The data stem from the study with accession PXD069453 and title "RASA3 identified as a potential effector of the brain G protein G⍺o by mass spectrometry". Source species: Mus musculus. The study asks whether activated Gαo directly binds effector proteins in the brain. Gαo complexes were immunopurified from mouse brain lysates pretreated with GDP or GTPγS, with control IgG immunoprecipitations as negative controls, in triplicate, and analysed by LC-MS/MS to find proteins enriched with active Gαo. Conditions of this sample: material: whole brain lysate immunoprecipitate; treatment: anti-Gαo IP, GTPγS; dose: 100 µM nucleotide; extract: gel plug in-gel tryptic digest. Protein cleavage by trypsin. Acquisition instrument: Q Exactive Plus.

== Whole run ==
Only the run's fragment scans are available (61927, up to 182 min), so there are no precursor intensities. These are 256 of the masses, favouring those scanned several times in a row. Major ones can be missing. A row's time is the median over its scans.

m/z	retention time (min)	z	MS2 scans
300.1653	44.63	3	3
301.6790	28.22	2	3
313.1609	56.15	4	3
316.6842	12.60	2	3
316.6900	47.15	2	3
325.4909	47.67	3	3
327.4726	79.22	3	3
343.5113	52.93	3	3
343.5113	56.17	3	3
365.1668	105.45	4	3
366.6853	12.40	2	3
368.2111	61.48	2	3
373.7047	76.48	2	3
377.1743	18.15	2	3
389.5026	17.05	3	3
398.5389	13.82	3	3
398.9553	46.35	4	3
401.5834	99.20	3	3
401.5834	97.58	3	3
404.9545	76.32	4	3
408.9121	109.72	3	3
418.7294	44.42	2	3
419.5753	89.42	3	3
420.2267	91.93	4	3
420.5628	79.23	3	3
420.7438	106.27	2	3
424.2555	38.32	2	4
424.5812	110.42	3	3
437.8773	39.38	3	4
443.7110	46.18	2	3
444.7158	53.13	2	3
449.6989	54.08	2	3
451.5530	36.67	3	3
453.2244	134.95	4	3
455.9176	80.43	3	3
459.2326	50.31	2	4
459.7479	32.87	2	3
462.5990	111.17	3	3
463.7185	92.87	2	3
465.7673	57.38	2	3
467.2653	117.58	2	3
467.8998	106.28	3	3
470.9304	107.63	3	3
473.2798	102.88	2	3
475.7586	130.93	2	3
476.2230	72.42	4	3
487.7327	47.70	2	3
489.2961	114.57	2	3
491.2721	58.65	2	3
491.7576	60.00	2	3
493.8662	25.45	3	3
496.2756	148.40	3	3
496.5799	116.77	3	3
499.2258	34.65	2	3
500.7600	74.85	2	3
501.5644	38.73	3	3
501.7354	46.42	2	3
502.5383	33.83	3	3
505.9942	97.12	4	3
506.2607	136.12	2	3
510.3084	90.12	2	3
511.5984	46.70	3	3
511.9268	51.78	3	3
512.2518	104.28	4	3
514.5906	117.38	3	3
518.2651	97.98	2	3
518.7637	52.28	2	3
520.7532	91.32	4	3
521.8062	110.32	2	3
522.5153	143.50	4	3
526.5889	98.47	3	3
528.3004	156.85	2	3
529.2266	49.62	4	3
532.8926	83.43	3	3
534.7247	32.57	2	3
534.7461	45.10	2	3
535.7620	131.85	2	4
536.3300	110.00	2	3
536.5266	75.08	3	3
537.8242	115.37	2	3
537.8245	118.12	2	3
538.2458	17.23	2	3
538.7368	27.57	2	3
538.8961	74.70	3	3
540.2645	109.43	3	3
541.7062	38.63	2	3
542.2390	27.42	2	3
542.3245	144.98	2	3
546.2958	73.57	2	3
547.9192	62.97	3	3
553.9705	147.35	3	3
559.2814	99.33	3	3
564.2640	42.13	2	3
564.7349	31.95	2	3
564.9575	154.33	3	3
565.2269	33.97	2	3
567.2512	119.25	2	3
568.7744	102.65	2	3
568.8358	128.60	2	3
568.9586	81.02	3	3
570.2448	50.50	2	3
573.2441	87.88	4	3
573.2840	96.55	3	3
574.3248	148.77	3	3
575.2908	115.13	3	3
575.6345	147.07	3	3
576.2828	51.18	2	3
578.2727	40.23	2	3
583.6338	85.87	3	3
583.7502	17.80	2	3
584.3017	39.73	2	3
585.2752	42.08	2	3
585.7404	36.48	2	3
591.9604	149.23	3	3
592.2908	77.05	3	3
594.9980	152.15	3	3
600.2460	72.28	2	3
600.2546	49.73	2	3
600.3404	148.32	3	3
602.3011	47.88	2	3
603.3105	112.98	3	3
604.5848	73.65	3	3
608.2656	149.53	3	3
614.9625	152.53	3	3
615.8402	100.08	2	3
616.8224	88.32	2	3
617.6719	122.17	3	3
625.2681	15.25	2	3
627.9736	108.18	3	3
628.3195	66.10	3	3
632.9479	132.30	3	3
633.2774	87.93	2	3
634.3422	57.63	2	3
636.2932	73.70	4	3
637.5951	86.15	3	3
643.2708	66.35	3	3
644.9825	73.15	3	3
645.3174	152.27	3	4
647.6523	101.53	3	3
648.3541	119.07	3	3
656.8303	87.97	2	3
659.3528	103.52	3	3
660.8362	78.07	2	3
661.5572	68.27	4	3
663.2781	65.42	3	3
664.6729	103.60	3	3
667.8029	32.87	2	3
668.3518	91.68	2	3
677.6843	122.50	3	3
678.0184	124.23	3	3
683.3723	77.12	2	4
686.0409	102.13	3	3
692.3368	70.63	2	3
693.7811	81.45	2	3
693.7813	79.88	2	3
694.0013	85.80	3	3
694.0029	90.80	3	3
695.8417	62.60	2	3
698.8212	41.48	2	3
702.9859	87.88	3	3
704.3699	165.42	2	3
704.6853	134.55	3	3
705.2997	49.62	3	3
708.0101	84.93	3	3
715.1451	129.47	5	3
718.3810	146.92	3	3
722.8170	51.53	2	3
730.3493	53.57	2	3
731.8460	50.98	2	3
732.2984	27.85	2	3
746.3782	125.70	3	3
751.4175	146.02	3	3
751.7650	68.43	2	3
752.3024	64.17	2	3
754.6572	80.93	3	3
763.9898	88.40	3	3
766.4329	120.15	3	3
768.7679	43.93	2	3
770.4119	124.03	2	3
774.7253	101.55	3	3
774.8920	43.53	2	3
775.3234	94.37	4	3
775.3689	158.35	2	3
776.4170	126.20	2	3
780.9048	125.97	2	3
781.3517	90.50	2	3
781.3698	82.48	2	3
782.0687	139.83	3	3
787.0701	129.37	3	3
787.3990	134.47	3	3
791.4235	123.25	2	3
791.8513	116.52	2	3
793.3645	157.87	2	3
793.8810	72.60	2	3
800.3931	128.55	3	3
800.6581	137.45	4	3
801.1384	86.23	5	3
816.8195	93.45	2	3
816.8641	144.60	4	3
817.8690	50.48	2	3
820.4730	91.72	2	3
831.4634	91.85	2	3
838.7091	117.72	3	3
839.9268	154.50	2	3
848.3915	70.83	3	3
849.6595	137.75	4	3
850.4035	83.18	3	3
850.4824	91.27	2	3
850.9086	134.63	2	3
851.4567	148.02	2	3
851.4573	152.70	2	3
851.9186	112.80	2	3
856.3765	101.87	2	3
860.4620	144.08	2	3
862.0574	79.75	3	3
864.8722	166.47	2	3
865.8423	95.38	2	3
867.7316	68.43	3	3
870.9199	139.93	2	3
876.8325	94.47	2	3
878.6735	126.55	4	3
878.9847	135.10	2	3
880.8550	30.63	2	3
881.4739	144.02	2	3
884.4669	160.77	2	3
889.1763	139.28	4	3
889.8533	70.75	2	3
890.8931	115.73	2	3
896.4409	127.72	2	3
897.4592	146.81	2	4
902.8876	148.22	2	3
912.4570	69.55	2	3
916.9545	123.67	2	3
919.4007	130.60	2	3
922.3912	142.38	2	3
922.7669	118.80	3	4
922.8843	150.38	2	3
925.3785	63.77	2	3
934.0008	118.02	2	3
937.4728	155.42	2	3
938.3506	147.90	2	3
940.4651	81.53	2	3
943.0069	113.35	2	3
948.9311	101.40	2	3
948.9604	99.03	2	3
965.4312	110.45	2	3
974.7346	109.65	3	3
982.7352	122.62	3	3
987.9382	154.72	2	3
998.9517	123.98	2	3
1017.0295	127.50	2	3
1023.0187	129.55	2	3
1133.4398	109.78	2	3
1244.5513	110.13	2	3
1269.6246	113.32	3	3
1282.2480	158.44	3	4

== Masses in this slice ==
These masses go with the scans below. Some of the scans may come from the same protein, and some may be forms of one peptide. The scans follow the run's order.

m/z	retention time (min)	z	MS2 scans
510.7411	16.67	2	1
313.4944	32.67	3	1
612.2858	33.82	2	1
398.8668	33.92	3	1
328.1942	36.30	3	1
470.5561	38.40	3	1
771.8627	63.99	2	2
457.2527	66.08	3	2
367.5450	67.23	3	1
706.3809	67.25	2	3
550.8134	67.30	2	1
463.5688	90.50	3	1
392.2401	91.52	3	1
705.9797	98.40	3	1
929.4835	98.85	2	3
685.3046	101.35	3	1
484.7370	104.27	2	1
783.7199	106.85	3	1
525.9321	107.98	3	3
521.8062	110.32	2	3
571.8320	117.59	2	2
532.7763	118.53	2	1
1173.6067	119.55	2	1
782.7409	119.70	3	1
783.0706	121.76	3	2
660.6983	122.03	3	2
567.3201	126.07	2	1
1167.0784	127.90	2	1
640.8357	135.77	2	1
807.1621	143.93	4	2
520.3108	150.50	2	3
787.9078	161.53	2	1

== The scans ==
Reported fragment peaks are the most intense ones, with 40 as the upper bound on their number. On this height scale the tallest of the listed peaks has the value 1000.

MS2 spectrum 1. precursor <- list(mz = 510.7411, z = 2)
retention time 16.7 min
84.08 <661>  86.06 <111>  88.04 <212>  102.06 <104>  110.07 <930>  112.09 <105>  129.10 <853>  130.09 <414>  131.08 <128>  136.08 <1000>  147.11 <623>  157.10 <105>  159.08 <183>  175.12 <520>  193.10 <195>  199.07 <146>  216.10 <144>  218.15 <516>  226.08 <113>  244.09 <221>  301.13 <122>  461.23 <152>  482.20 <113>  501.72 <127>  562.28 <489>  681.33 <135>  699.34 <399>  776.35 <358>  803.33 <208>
Putative IDs:
  GTYHTNEAK (99%)
Protein: Contactin-associated protein-like 2 (Cntnap2, Q9CPW0) (or a close relative)
Ions assigned:
y1 147.11
y2 218.15
y4 461.23
y5 562.28
y6 699.34
b2 159.08
b7 803.33
y1-H2O 129.10
y1-NH3 130.09
y6-H2O 681.33
a2 131.08
internal TN 216.10
internal NE-H2O 226.08
internal NE 244.09
internal YH 301.13
internal HTNE 482.20
immonium K-NH3 84.08
immonium E 102.06
immonium H 110.07
immonium Y 136.08

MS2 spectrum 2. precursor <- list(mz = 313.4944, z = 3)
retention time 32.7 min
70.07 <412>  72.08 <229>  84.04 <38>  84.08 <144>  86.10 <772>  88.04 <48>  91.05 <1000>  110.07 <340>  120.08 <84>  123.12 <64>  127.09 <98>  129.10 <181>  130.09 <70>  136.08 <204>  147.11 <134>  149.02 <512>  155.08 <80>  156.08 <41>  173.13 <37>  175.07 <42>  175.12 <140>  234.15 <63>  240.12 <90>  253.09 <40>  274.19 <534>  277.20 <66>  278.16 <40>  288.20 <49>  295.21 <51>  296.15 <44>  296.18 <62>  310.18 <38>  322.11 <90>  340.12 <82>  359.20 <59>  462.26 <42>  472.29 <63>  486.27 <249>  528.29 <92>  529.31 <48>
Putative IDs:
  LSDHPDVR (90%)
Protein: Cytosolic 10-formyltetrahydrofolate dehydrogenase (Aldh1l1, Q8R0Y6)
Ions assigned:
y1 175.12
y2 274.19
y4 486.27
a2 173.13
internal DH 253.09
internal SDH-H2O 322.11
internal SDH 340.12
immonium P 70.07
immonium V 72.08
immonium L/I 86.10
immonium D 88.04
immonium H 110.07

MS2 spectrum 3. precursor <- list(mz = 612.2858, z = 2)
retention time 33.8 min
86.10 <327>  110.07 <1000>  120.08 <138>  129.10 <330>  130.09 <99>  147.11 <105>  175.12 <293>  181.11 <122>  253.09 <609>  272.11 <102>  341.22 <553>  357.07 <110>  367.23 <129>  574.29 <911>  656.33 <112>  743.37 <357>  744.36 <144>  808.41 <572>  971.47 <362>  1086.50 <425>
Putative IDs:
  HDIDSPPASER (99%)
Protein: DOMON domain-containing protein FRRS1L (Frrs1l, B1AXV0)
Ions assigned:
y1 175.12
y6 656.33
y7 743.37
y9 971.47
y10 1086.50
b2 253.09
immonium L/I 86.10
immonium H 110.07

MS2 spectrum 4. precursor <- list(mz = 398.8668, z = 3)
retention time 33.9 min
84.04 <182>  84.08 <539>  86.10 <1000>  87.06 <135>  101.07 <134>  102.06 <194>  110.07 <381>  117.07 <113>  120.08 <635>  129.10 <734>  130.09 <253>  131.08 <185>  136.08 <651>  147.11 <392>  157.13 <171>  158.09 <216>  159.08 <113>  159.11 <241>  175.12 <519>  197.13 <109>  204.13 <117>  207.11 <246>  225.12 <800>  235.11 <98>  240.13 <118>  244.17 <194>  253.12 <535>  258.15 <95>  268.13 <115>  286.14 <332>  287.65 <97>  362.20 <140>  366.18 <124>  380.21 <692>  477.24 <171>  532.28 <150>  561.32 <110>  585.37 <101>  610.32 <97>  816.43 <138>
Putative IDs:
  GSAYGNIDNKR (90%)
Protein: 1-acyl-sn-glycerol-3-phosphate acyltransferase delta (Agpat4, Q8K4X7)
Ions assigned:
y1 175.12
y4 532.28
y6^2 380.21
y7 816.43
y1-NH3 158.09
a2 117.07
immonium K-NH3 84.08
immonium L/I 86.10
immonium N 87.06
immonium Y 136.08

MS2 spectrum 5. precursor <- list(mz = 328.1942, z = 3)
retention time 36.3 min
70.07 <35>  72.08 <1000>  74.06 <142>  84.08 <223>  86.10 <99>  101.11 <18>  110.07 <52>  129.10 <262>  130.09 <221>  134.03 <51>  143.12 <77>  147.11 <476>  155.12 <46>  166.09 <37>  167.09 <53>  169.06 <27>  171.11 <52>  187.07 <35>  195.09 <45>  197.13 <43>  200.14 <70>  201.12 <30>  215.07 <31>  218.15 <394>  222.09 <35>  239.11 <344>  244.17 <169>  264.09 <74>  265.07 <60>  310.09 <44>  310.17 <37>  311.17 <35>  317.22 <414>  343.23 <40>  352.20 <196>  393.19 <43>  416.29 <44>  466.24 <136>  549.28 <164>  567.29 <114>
Putative IDs:
  THINTVVAK (99%)
Protein: Reticulon-1 (Rtn1, Q8K0T0)
Ions assigned:
y1 147.11
y1^2 74.06
y2 218.15
y3 317.22
y4 416.29
b2 239.11
b3 352.20
b4 466.24
b5 567.29
y1-H2O 129.10
y1-NH3 130.09
y2-H2O 200.14
y2-NH3 201.12
b5-H2O 549.28
internal VA-CO 143.12
internal VA 171.11
immonium V 72.08
immonium K-NH3 84.08
immonium L/I 86.10
immonium K 101.11
immonium H 110.07

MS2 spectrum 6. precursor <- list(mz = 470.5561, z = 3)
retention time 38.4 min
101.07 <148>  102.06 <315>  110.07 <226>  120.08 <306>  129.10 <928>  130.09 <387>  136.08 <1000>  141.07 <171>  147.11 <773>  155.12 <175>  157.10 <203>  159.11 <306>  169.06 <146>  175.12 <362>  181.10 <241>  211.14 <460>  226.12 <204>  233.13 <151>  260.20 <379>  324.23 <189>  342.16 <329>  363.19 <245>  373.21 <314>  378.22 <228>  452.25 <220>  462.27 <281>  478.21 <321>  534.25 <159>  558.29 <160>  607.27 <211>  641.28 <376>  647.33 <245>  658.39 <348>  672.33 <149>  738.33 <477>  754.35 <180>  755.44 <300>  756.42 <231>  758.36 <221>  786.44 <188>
Putative IDs:
  KNIDSNPYDTDK (99%)
Protein: Vesicle-fusing ATPase (Nsf, P46460)
Ions assigned:
y1 147.11
y3 363.19
y4 478.21
y5 641.28
y6 738.33
b5 558.29
b6 672.33
y1-H2O 129.10
y1-NH3 130.09
b2-NH3 226.12
immonium Y 136.08

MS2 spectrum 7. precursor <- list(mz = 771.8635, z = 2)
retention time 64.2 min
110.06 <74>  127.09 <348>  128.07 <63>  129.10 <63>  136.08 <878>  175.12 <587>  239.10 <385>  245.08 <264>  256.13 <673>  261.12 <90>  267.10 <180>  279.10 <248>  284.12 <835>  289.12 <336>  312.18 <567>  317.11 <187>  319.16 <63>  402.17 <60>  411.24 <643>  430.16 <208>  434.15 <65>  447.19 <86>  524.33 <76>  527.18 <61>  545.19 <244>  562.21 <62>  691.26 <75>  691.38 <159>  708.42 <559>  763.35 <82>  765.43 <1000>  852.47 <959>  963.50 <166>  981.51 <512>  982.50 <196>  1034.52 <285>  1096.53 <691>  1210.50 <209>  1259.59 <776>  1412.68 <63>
Putative IDs:
  (+26.02)-QEYDESGPSIVHR (75%)
Protein: Actin, cytoplasmic 1 (Actb, P60710) (or a close relative), if the peptide is right
Ions assigned:
y1 175.12
y2 312.18
y3 411.24
y4 524.33
y6 708.42
y7 765.43
y8 852.47
y9 981.51
y10 1096.53
y11 1259.59
b2 284.12
b3 447.19
b4 562.21
b5 691.26
y6-NH3 691.38
y9-H2O 963.50
b2-NH3 267.10
b3-NH3 430.16
b4-NH3 545.19
a1 127.09
a2 256.13
precursor-NH3^2 763.35
internal DE 245.08
internal YD 279.10
immonium Y 136.08

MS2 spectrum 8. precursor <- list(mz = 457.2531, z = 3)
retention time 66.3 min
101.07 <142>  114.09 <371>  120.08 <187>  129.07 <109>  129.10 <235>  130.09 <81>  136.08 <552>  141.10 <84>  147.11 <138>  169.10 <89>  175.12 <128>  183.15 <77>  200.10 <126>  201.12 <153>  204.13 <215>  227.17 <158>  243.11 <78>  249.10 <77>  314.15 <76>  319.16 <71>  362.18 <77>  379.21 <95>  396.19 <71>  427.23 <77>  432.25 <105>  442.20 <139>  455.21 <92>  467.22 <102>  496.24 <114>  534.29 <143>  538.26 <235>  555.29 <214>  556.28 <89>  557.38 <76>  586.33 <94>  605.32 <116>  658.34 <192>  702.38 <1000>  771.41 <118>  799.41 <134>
Putative IDs:
  GAAQNIIPASTGAAK (99%)
Protein: Glyceraldehyde-3-phosphate dehydrogenase (Gapdh, P16858)
Ions assigned:
y1 147.11
y6 534.29
y7 605.32
y8 702.38
b2 129.07
b3 200.10
b5 442.20
b6 555.29
y1-H2O 129.10
y1-NH3 130.09
y2-NH3 201.12
b6-NH3 538.26
a2 101.07
internal PA-CO 141.10
internal PA 169.10
internal II 227.17
internal QN 243.11
internal AQN 314.15
internal AQNI 427.23

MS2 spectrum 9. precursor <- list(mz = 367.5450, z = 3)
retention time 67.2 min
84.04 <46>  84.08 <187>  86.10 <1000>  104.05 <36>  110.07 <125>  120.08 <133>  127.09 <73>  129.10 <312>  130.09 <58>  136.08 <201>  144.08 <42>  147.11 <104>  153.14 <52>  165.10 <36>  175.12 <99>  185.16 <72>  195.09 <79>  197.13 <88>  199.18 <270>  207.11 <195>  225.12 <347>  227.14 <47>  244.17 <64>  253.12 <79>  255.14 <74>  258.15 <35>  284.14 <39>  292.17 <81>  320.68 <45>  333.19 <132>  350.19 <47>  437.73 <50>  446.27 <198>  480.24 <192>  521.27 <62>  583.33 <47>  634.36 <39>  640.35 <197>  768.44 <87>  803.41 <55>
Putative IDs:
  LIAYGHLTGR (99%)
Protein: Brefeldin A-inhibited guanine nucleotide-exchange protein 1 (Arfgef1, G3X9K3)
Ions assigned:
y1 175.12
y3 333.19
y4 446.27
y5 583.33
y5^2 292.17
y6 640.35
y6^2 320.68
y7 803.41
y8^2 437.73
b7 768.44
a2 199.18
internal GH 195.09
immonium L/I 86.10
immonium H 110.07
immonium Y 136.08

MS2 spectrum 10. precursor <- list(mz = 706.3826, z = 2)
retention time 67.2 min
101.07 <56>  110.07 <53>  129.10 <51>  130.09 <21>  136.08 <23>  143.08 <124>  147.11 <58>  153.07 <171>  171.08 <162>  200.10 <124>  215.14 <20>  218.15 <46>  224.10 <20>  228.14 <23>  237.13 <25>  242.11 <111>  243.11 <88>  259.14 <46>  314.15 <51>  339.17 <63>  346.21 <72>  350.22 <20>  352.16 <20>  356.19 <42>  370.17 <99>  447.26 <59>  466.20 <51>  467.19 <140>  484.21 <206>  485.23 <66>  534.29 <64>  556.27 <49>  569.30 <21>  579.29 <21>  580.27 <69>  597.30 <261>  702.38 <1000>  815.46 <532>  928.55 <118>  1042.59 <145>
Putative IDs:
  (+42.01)-GAAQNIIPASTGAAK (45%)
Protein: Glyceraldehyde-3-phosphate dehydrogenase (Gapdh, P16858), if the peptide is right
Ions assigned:
y1 147.11
y2 218.15
y4 346.21
y5 447.26
y6 534.29
y8 702.38
y9 815.46
y10 928.55
y11 1042.59
b2 171.08
b3 242.11
b4 370.17
b5 484.21
b6 597.30
y1-H2O 129.10
y1-NH3 130.09
b2-H2O 153.07
b3-H2O 224.10
b4-H2O 352.16
b5-H2O 466.20
b5-NH3 467.19
b6-H2O 579.29
b6-NH3 580.27
a2 143.08
a6 569.30
internal AQ 200.10
internal NI 228.14
internal QN 243.11
internal AQN 314.15
internal QNI 356.19
immonium Q 101.07

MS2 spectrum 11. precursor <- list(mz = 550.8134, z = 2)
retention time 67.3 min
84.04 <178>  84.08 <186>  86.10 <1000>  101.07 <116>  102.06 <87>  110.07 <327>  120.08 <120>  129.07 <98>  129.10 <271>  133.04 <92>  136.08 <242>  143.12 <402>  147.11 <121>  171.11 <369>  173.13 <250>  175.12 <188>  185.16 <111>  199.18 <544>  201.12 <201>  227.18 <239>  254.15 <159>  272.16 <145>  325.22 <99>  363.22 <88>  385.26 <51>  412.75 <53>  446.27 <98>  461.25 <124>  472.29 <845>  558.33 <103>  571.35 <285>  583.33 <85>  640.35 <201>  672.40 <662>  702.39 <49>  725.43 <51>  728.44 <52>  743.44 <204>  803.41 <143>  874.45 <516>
The same neutral mass as scan 9, at another charge and at about the same time. Shared peaks include that scan's y1, y4, y5, y6 and y7.
Putative IDs:
  LIAYGHLTGR (99%)
Protein: Brefeldin A-inhibited guanine nucleotide-exchange protein 1 (Arfgef1, G3X9K3)
Ions assigned:
y1 175.12
y4 446.27
y5 583.33
y6 640.35
y7 803.41
y8 874.45
b2 227.18
a2 199.18
immonium L/I 86.10
immonium H 110.07
immonium Y 136.08

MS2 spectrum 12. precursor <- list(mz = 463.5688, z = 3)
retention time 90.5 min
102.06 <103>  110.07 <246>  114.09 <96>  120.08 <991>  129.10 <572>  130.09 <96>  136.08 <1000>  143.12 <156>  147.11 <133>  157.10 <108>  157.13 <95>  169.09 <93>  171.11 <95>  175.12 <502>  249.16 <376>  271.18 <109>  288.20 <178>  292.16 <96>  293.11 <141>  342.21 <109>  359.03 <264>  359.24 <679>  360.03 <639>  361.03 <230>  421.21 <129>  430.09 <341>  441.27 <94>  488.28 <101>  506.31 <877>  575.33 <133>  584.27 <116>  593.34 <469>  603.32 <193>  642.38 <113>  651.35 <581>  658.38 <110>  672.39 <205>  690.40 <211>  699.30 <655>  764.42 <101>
Putative IDs:
  KYEYDPSFAIR (90%)
Protein: 5'-nucleotidase domain-containing protein 3 (Nt5dc3, Q3UHB1)
Ions assigned:
y1 175.12
y2 288.20
y3 359.24
y4 506.31
y5 593.34
y6 690.40
b2 292.16
b3 421.21
b4 584.27
b5 699.30
y2-NH3 271.18
y3-NH3 342.21
y5-H2O 575.33
y6-H2O 672.39
internal YE 293.11
immonium E 102.06
immonium F 120.08
immonium Y 136.08

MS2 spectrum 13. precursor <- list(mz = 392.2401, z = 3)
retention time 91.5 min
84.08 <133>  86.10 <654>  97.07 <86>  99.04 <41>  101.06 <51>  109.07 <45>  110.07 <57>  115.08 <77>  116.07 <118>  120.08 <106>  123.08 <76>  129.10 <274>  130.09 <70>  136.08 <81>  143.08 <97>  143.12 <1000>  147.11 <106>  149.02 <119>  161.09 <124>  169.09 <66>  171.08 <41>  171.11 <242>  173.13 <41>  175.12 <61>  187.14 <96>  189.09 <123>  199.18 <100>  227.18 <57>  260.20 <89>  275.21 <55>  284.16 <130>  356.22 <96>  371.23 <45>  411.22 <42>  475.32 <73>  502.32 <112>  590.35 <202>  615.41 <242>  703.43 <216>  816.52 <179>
Putative IDs:
  AVSTLIDSLKK (99%)
Protein: Protein MON2 homolog (Mon2, Q80TL7)
Ions assigned:
y1 147.11
y2 275.21
y4 475.32
y5 590.35
y6 703.43
y7 816.52
b2 171.11
y1-H2O 129.10
y1-NH3 130.09
a2 143.12
internal ST-CO 161.09
internal ST-H2O 171.08
internal ST 189.09
internal LI-CO 199.18
internal LI 227.18
immonium K-NH3 84.08
immonium L/I 86.10

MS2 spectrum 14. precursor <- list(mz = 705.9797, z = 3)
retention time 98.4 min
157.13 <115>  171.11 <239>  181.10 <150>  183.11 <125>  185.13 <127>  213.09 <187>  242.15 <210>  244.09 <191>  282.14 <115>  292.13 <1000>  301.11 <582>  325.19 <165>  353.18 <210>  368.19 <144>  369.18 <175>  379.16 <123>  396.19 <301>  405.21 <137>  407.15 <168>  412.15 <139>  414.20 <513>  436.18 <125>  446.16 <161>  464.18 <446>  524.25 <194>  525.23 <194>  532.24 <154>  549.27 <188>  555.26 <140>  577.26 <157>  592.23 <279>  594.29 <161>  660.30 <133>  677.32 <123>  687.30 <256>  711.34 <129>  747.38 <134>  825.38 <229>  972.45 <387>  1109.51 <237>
Putative IDs:
  ETMC(+57.02)TVDGLHFNSTYNAR (60%)
Protein: E3 ubiquitin-protein ligase TRIM9 (Trim9, Q8C7M3), if the peptide is right
Ions assigned:
y6 711.34
y7 825.38
y8 972.45
y9 1109.51
y9^2 555.26
b2-H2O 213.09

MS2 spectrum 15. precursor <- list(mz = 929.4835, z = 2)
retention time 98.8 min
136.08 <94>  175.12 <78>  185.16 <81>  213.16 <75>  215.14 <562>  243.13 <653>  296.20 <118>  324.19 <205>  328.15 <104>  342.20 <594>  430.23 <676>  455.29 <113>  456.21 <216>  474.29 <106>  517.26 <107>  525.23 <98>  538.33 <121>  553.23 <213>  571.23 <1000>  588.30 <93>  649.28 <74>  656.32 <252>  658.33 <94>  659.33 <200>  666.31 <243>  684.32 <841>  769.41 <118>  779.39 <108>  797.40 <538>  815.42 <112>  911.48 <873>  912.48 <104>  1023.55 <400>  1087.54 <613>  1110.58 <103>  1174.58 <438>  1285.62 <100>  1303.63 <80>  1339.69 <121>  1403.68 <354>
Putative IDs:
  EIVLTQSPALM(+15.99)AASPGEK (99%)
Protein: Immunoglobulin kappa variable 4-53 (Igkv4-53, A0A0G2JFC6)
Ions assigned:
y4 430.23
y5 517.26
y6 588.30
y7 659.33
y11 1087.54
y12 1174.58
y14 1403.68
b2 243.13
b3 342.20
b4 455.29
y11-CH4SO 1023.55
y12-CH4SO 1110.58
y13-NH3 1285.62
y14-CH4SO 1339.69
b3-H2O 324.19
b5-H2O 538.33
a2 215.14
internal IV-CO 185.16
internal IV 213.16

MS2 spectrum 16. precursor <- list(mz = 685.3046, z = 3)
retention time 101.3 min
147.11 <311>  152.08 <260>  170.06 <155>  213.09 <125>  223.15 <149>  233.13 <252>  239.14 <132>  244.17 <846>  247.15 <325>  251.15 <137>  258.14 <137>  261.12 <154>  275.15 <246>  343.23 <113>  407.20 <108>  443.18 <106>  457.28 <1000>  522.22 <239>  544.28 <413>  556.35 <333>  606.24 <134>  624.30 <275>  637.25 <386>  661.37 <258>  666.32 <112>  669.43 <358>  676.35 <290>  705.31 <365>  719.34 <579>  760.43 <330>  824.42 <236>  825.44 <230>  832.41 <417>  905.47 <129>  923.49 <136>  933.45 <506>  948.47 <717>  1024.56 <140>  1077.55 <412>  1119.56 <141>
Putative IDs: none found

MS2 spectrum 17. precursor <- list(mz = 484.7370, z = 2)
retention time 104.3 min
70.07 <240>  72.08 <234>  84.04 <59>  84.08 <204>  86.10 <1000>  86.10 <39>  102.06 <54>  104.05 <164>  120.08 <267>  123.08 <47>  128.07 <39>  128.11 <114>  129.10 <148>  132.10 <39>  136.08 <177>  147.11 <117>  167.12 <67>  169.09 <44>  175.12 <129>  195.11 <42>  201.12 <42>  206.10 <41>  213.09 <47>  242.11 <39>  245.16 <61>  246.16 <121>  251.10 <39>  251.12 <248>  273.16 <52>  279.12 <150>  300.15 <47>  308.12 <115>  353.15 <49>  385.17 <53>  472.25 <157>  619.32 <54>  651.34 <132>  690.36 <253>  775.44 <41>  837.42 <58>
Putative IDs:
  MFAFPEAR (99%)
Protein: Transmembrane protein 132B (Tmem132b, F7BAB2)
Ions assigned:
y1 175.12
y2 246.16
y4 472.25
y5 619.32
y6 690.36
y7 837.42
b2 279.12
a2 251.12
immonium P 70.07
immonium E-H2O 84.04
immonium E 102.06
immonium M 104.05
immonium F 120.08

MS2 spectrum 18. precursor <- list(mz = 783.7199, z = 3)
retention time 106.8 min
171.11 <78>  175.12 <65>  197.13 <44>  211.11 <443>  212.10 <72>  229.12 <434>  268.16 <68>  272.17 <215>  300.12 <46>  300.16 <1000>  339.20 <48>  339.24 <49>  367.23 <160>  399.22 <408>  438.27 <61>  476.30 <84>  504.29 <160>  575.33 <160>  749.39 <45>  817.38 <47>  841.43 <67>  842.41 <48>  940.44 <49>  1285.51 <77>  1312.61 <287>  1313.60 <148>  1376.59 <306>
Putative IDs:
  (+42.01)-SVAVAPVAVHPDSM(+15.99)LSEAEEPR (90%)
Protein: Tumor necrosis factor alpha-induced protein 8 (Tnfaip8, D3Z325)
Ions assigned:
y1 175.12
y2 272.17
y7 817.38
y12 1376.59
y17^2 940.44
b2 229.12
b3 300.16
b4 399.22
b2-H2O 211.11
internal VA 171.11
internal PV 197.13
internal VAP 268.16
internal AVAP 339.20
internal VAPV 367.23
internal PVAVH 504.29

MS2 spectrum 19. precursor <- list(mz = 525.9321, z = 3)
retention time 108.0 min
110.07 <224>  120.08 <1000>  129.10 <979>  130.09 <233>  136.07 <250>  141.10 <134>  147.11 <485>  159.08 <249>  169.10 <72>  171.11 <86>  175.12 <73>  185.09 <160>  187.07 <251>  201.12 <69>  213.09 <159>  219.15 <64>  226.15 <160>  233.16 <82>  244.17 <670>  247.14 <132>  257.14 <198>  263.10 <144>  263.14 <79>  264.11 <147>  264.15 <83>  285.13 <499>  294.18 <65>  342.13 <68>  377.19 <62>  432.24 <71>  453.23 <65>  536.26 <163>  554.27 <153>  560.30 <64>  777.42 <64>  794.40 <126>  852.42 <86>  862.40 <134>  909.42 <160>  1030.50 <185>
Putative IDs:
  HFPATIDSFQDAVK (99%)
Protein: Brefeldin A-inhibited guanine nucleotide-exchange protein 1 (Arfgef1, G3X9K3)
Ions assigned:
y1 147.11
y4 432.24
y5 560.30
y7 794.40
y8 909.42
b2 285.13
b4 453.23
b5 554.27
y1-H2O 129.10
y1-NH3 130.09
b5-H2O 536.26
a2 257.14
internal PA-CO 141.10
internal DA-CO 159.08
internal PA 169.10
internal AV 171.11
internal DA 187.07
immonium H 110.07
immonium F 120.08

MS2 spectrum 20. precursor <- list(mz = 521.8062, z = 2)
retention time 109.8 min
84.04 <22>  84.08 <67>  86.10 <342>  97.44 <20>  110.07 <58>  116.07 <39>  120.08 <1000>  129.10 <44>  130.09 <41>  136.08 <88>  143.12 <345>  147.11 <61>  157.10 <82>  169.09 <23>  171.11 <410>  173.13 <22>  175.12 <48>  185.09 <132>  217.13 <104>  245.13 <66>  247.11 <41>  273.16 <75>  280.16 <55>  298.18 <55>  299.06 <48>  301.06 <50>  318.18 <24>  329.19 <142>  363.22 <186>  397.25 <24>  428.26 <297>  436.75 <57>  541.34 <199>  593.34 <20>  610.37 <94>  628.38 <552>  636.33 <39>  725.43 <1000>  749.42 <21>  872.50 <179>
Putative IDs:
  AVFPSIVGRP (99%)
Protein: Actin, cytoplasmic 1 (Actb, P60710) (or a close relative)
Ions assigned:
y1 116.07
y3 329.19
y4 428.26
y5 541.34
y6 628.38
y7 725.43
y7^2 363.22
y8 872.50
y8^2 436.75
b2 171.11
b3 318.18
y6-H2O 610.37
a2 143.12
internal VG-CO 129.10
internal VG 157.10
internal PS 185.09
internal FP-CO 217.13
internal FP 245.13
internal PSI-H2O 280.16
internal PSI 298.18
internal PSIV 397.25
immonium L/I 86.10
immonium F 120.08

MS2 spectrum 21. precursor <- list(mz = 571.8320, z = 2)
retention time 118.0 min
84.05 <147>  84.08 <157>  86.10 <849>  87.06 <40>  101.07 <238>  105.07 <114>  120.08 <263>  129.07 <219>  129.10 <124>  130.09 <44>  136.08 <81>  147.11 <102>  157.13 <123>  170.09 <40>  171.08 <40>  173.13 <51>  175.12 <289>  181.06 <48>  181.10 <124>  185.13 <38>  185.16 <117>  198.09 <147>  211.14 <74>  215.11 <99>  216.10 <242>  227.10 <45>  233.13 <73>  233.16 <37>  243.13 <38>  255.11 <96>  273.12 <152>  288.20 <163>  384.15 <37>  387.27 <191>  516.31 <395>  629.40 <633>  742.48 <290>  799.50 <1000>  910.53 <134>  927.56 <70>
Putative IDs:
  AGSQGLLEVLR (99%)
Protein: Zinc transporter ZIP12 (Slc39a12, Q5FWH7)
Ions assigned:
y1 175.12
y2 288.20
y3 387.27
y4 516.31
y5 629.40
y6 742.48
y7 799.50
y8 927.56
b2 129.07
b3 216.10
y8-NH3 910.53
b3-H2O 198.09
b5-NH3 384.15
a2 101.07
internal LE 243.13
internal GSQ-H2O 255.11
internal GSQ 273.12
immonium E-H2O 84.05
immonium L/I 86.10

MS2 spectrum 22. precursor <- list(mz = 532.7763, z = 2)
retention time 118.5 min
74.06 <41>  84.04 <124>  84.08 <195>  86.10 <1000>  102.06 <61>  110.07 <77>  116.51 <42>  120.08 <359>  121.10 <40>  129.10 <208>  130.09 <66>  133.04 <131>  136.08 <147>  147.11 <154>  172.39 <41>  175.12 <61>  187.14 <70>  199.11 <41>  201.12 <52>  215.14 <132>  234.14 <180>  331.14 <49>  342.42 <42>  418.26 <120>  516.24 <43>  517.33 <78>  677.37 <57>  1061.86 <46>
Putative IDs:
  (-17.03)-QYLC(+57.02)VALSK (99%)
Protein: Brefeldin A-inhibited guanine nucleotide-exchange protein 1 (Arfgef1, G3X9K3) (or a close relative)
Ions assigned:
y1 147.11
y2 234.14
y4 418.26
y5 517.33
y1-H2O 129.10
y1-NH3 130.09
y4-NH3^2 201.12
a1 84.04
internal C(+57.02)VA 331.14
immonium K-NH3 84.08
immonium L/I 86.10
immonium C(cam) 133.04
immonium Y 136.08

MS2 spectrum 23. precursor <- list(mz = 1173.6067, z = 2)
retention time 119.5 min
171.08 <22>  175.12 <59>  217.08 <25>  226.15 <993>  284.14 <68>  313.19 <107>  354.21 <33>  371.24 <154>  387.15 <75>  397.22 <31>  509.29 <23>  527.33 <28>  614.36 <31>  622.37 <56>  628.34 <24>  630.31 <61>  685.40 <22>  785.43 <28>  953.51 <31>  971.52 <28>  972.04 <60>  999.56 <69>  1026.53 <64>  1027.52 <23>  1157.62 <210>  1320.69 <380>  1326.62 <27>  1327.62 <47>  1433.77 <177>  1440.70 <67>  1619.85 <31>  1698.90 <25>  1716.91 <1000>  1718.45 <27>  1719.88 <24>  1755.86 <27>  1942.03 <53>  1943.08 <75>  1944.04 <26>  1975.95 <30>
Putative IDs:
  SETSPKPWIYGTSNLASGVPVR (99%)
Protein: Immunoglobulin kappa variable 4-53 (Igkv4-53, A0A0G2JFC6)
Ions assigned:
y1 175.12
y3 371.24
y5 527.33
y6 614.36
y7 685.40
y10 999.56
y12 1157.62
y13 1320.69
y14 1433.77
y15 1619.85
y16 1716.91
y18 1942.03
y18^2 971.52
b2 217.08
b6 630.31
b9 1026.53
b19 1975.95
y3-NH3 354.21
y16-H2O 1698.90
b4-H2O 387.15
internal PK 226.15
internal PW 284.14
internal SPK 313.19
internal PWI 397.22
internal PKPW 509.29
internal PKPWI 622.37
internal PKPWIY 785.43

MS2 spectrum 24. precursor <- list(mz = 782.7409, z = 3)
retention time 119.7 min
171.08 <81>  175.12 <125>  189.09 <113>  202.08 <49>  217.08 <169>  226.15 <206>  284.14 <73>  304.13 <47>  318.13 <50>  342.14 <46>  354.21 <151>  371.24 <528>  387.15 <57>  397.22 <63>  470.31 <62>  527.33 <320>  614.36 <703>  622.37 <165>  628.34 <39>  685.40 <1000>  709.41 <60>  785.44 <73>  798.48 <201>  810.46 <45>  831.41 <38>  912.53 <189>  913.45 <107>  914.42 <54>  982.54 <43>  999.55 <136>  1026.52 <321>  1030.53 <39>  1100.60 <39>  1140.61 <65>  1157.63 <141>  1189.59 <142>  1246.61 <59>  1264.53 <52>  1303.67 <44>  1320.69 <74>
The same neutral mass as scan 23, at another charge and at about the same time. The peaks in common include that scan's y1, y3, y5, y6, y7, y10, y12 and y13.
Putative IDs:
  SETSPKPWIYGTSNLASGVPVR (99%)
Protein: Immunoglobulin kappa variable 4-53 (Igkv4-53, A0A0G2JFC6)
Ions assigned:
y1 175.12
y3 371.24
y4 470.31
y5 527.33
y6 614.36
y7 685.40
y8 798.48
y9 912.53
y10 999.55
y11 1100.60
y12 1157.63
y13 1320.69
b2 217.08
b3 318.13
b8 913.45
b9 1026.52
b10 1189.59
b11 1246.61
b15^2 831.41
y3-NH3 354.21
y10-NH3 982.54
y12-NH3 1140.61
y13-NH3 1303.67
b4-H2O 387.15
a2 189.09
internal SN 202.08
internal PK 226.15
internal PW 284.14
internal PWI 397.22
internal PKPWI 622.37
internal PKPWIY 785.44

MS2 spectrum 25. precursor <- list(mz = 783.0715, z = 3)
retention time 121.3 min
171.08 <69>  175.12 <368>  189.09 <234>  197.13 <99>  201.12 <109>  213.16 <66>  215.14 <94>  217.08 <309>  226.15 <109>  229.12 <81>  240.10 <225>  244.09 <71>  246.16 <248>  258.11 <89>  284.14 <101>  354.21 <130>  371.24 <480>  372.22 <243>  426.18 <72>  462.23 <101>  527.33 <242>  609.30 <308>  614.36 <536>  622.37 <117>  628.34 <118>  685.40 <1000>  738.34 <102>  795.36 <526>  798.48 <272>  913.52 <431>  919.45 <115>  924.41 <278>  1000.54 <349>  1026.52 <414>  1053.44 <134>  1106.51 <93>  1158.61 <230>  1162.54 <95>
Against scan 24, this peptide measures about 0.99 Da heavier. Recurring here: scan 24's b2, b9, y1, y3, y5, y6, y7 and y8. Shifted by that mass: scan 24's y9 to 913.52, y10 to 1000.54, y12 to 1158.61.
Putative IDs:
  SETSPKPWIYGTSN(+0.98)LASGVPVR (98%)
Protein: Immunoglobulin kappa variable 4-53 (Igkv4-53, A0A0G2JFC6)
Ions assigned:
y1 175.12
y3 371.24
y5 527.33
y6 614.36
y7 685.40
y8 798.48
y9 913.52
y10 1000.54
y12 1158.61
b2 217.08
b9 1026.52
y3-NH3 354.21
a2 189.09
internal VP 197.13
internal N(+0.98)L-CO 201.12
internal PK 226.15
internal N(+0.98)L 229.12
internal PKPWI 622.37

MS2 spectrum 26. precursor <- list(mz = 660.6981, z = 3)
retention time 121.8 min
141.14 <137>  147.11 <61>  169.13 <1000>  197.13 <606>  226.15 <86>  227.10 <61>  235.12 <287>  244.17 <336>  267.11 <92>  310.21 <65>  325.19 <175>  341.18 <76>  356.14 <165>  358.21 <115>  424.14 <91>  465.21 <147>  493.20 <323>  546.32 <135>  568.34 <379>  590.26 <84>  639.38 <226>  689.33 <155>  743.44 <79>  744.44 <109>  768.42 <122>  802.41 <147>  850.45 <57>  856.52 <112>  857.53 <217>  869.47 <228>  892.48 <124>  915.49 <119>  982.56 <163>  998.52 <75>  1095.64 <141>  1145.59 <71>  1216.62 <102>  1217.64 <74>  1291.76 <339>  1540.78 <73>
Putative IDs:
  (+26.02)-VAPEEHPVLLTEAPLNPK (85%)
Protein: Actin, cytoplasmic 1 (Actb, P60710) (or a close relative)
Ions assigned:
y1 147.11
y2 244.17
y3 358.21
y5 568.34
y6 639.38
y7 768.42
y8 869.47
y9 982.56
y10 1095.64
y12 1291.76
y16^2 892.48
b2 197.13
b6 689.33
y2-H2O 226.15
y3-NH3 341.18
a2 169.13
internal PE 227.10
internal HP 235.12
internal EH 267.11
internal PVL 310.21
internal PLN 325.19
internal PEE 356.14
internal PEEH 493.20
internal PEEHP 590.26

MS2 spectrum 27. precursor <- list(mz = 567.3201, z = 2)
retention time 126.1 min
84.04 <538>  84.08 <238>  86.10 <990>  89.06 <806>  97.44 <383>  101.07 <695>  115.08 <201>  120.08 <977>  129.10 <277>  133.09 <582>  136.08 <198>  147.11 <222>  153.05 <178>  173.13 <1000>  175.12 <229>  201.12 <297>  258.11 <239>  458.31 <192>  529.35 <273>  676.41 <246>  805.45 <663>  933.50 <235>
Putative IDs:
  SLQEFAAVLR (99%)
Protein: Rho GTPase-activating protein 26 (Arhgap26, Q6ZQ82)
Ions assigned:
y1 175.12
y4 458.31
y5 529.35
y6 676.41
y7 805.45
y8 933.50
b2 201.12
a2 173.13
internal QE 258.11
immonium E-H2O 84.04
immonium L/I 86.10
immonium Q 101.07
immonium F 120.08

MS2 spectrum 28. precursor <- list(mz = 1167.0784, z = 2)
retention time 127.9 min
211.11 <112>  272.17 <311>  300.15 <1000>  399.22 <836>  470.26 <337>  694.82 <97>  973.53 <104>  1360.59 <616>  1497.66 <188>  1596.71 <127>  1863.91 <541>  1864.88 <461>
Against scan 18, this peptide measures about 16.00 Da lighter. Recurring here: scan 18's b3, b4 and y2. Shifted by that mass: scan 18's y12 to 1360.59.
Putative IDs:
  (+42.01)-SVAVAPVAVHPDSMLSEAEEPR (90%)
Protein: Tumor necrosis factor alpha-induced protein 8 (Tnfaip8, D3Z325)
Ions assigned:
y2 272.17
y12 1360.59
y13 1497.66
b3 300.15
b4 399.22
b5 470.26
b10 973.53
b2-H2O 211.11

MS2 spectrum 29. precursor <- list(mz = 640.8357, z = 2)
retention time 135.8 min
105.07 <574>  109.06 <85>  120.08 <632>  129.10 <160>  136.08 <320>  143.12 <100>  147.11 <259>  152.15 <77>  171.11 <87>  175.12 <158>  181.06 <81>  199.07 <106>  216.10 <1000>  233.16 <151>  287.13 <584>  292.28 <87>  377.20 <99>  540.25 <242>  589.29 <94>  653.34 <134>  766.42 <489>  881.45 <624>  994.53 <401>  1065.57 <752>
Putative IDs:
  SQAIDLLYW(+15.99)R (90%)
Protein: a variant or close relative of Reticulon-1 (Rtn1, Q8K0T0)
Ions assigned:
y1 175.12
y2 377.20
y3 540.25
y4 653.34
y5 766.42
y6 881.45
y7 994.53
y8 1065.57
b2 216.10
b3 287.13
b2-NH3 199.07
immonium Y 136.08

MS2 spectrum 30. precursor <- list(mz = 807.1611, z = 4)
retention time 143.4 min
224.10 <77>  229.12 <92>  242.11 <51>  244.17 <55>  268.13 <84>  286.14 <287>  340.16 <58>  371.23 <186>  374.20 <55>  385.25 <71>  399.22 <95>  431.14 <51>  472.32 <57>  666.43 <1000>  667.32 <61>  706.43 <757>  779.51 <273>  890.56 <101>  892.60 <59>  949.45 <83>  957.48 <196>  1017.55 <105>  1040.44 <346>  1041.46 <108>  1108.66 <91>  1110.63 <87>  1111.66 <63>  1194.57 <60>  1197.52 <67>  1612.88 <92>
Putative IDs:
  (+26.02)-TTGIVM(+15.99)DSGDGVTHTVPIYEGYALPHAILR (35%)
Protein: Actin, cytoplasmic 1 (Actb, P60710) (or a close relative), if the peptide is right
Ions assigned:
y4 472.32
y6 706.43
y8 890.56
y10 1110.63
y14 1612.88
b2 229.12
b3 286.14
b4 399.22
y18-NH3^2 1017.55
b3-H2O 268.13
a4 371.23
internal PIY 374.20

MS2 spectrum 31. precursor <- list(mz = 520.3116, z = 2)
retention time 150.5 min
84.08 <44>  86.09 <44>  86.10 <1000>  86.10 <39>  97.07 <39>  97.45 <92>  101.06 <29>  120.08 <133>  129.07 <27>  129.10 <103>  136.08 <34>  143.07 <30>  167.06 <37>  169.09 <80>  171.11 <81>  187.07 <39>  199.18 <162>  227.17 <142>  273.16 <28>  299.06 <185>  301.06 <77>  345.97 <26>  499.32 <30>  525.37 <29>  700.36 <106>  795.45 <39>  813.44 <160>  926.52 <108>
Putative IDs: unidentified

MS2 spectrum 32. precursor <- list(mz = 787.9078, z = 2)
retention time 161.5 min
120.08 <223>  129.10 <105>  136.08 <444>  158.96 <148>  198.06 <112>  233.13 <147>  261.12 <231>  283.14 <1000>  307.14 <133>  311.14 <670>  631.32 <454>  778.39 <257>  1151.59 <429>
Putative IDs:
  FYLPYIFPNIC(+57.02)K (90%)
Protein: Ral GTPase-activating protein subunit alpha-1 (Ralgapa1, Q6GYP7)
Ions assigned:
y2 307.14
y5 631.32
y6 778.39
y9 1151.59
b2 311.14
y1-H2O 129.10
a2 283.14
internal PY-CO 233.13
internal PY 261.12
immonium F 120.08
immonium Y 136.08

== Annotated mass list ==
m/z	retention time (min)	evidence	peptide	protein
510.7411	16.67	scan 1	GTYHTNEAK	Cntnap2 (or a close relative)
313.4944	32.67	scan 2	LSDHPDVR	Aldh1l1
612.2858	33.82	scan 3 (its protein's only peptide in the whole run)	HDIDSPPASER	Frrs1l (rests on one peptide)
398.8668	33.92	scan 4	GSAYGNIDNKR	Agpat4
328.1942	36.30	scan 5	THINTVVAK	Rtn1
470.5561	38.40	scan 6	KNIDSNPYDTDK	Nsf
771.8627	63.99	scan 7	(+26.02)-QEYDESGPSIVHR (uncertain)	Actb (or a close relative), if the peptide is right
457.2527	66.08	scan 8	GAAQNIIPASTGAAK	Gapdh
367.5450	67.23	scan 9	LIAYGHLTGR	Arfgef1
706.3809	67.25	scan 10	(+42.01)-GAAQNIIPASTGAAK (only a guess)	Gapdh, if the peptide is right
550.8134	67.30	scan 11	LIAYGHLTGR	Arfgef1
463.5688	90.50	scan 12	KYEYDPSFAIR	Nt5dc3
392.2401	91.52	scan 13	AVSTLIDSLKK	Mon2
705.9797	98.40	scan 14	ETMC(+57.02)TVDGLHFNSTYNAR (uncertain)	Trim9, if the peptide is right
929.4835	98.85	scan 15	EIVLTQSPALM(+15.99)AASPGEK	Igkv4-53
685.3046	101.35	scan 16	unassigned	-
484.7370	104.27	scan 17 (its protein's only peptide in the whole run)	MFAFPEAR	Tmem132b (rests on one peptide)
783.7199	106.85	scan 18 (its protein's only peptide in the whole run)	(+42.01)-SVAVAPVAVHPDSM(+15.99)LSEAEEPR	Tnfaip8 (rests on one peptide)
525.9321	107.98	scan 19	HFPATIDSFQDAVK	Arfgef1
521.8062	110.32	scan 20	AVFPSIVGRP	Actb (or a close relative)
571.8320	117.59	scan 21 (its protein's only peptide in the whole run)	AGSQGLLEVLR	Slc39a12 (rests on one peptide)
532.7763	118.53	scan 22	(-17.03)-QYLC(+57.02)VALSK	Arfgef1 (or a close relative)
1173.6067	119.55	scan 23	SETSPKPWIYGTSNLASGVPVR	Igkv4-53
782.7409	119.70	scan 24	SETSPKPWIYGTSNLASGVPVR	Igkv4-53
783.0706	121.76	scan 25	SETSPKPWIYGTSN(+0.98)LASGVPVR	Igkv4-53
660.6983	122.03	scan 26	(+26.02)-VAPEEHPVLLTEAPLNPK	Actb (or a close relative)
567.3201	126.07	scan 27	SLQEFAAVLR	Arhgap26
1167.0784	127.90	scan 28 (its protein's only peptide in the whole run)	(+42.01)-SVAVAPVAVHPDSMLSEAEEPR	Tnfaip8 (rests on one peptide)
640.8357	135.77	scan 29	SQAIDLLYW(+15.99)R	a variant or close relative of Rtn1
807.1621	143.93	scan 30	(+26.02)-TTGIVM(+15.99)DSGDGVTHTVPIYEGYALPHAILR (only a guess)	Actb (or a close relative), if the peptide is right
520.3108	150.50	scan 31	unassigned	-
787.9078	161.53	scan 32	FYLPYIFPNIC(+57.02)K	Ralgapa1

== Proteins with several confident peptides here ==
- Scans 5 and 29: 2 peptides of Reticulon-1 (Rtn1, Q8K0T0) or of its close relatives.
- Scans 9, 11, 19 and 22: 3 peptides of Brefeldin A-inhibited guanine nucleotide-exchange protein 1 (Arfgef1, G3X9K3). These scans cover residues 106-115, 480-488 and 1309-1322 of its 1846 residues. 1 of the peptides could also come from a close relative.
- Scans 15, 23, 24 and 25: 2 peptides of Immunoglobulin kappa variable 4-53 (Igkv4-53, A0A0G2JFC6). These scans cover residues 23-40 and 63-84 of its 119 residues.
- Scans 20 and 26: 2 peptides of Actin, cytoplasmic 1 (Actb, P60710). These scans cover residues 29-38 and 96-113 of its 375 residues. Each could also come from a close relative. Scans 7 and 30 may belong here too.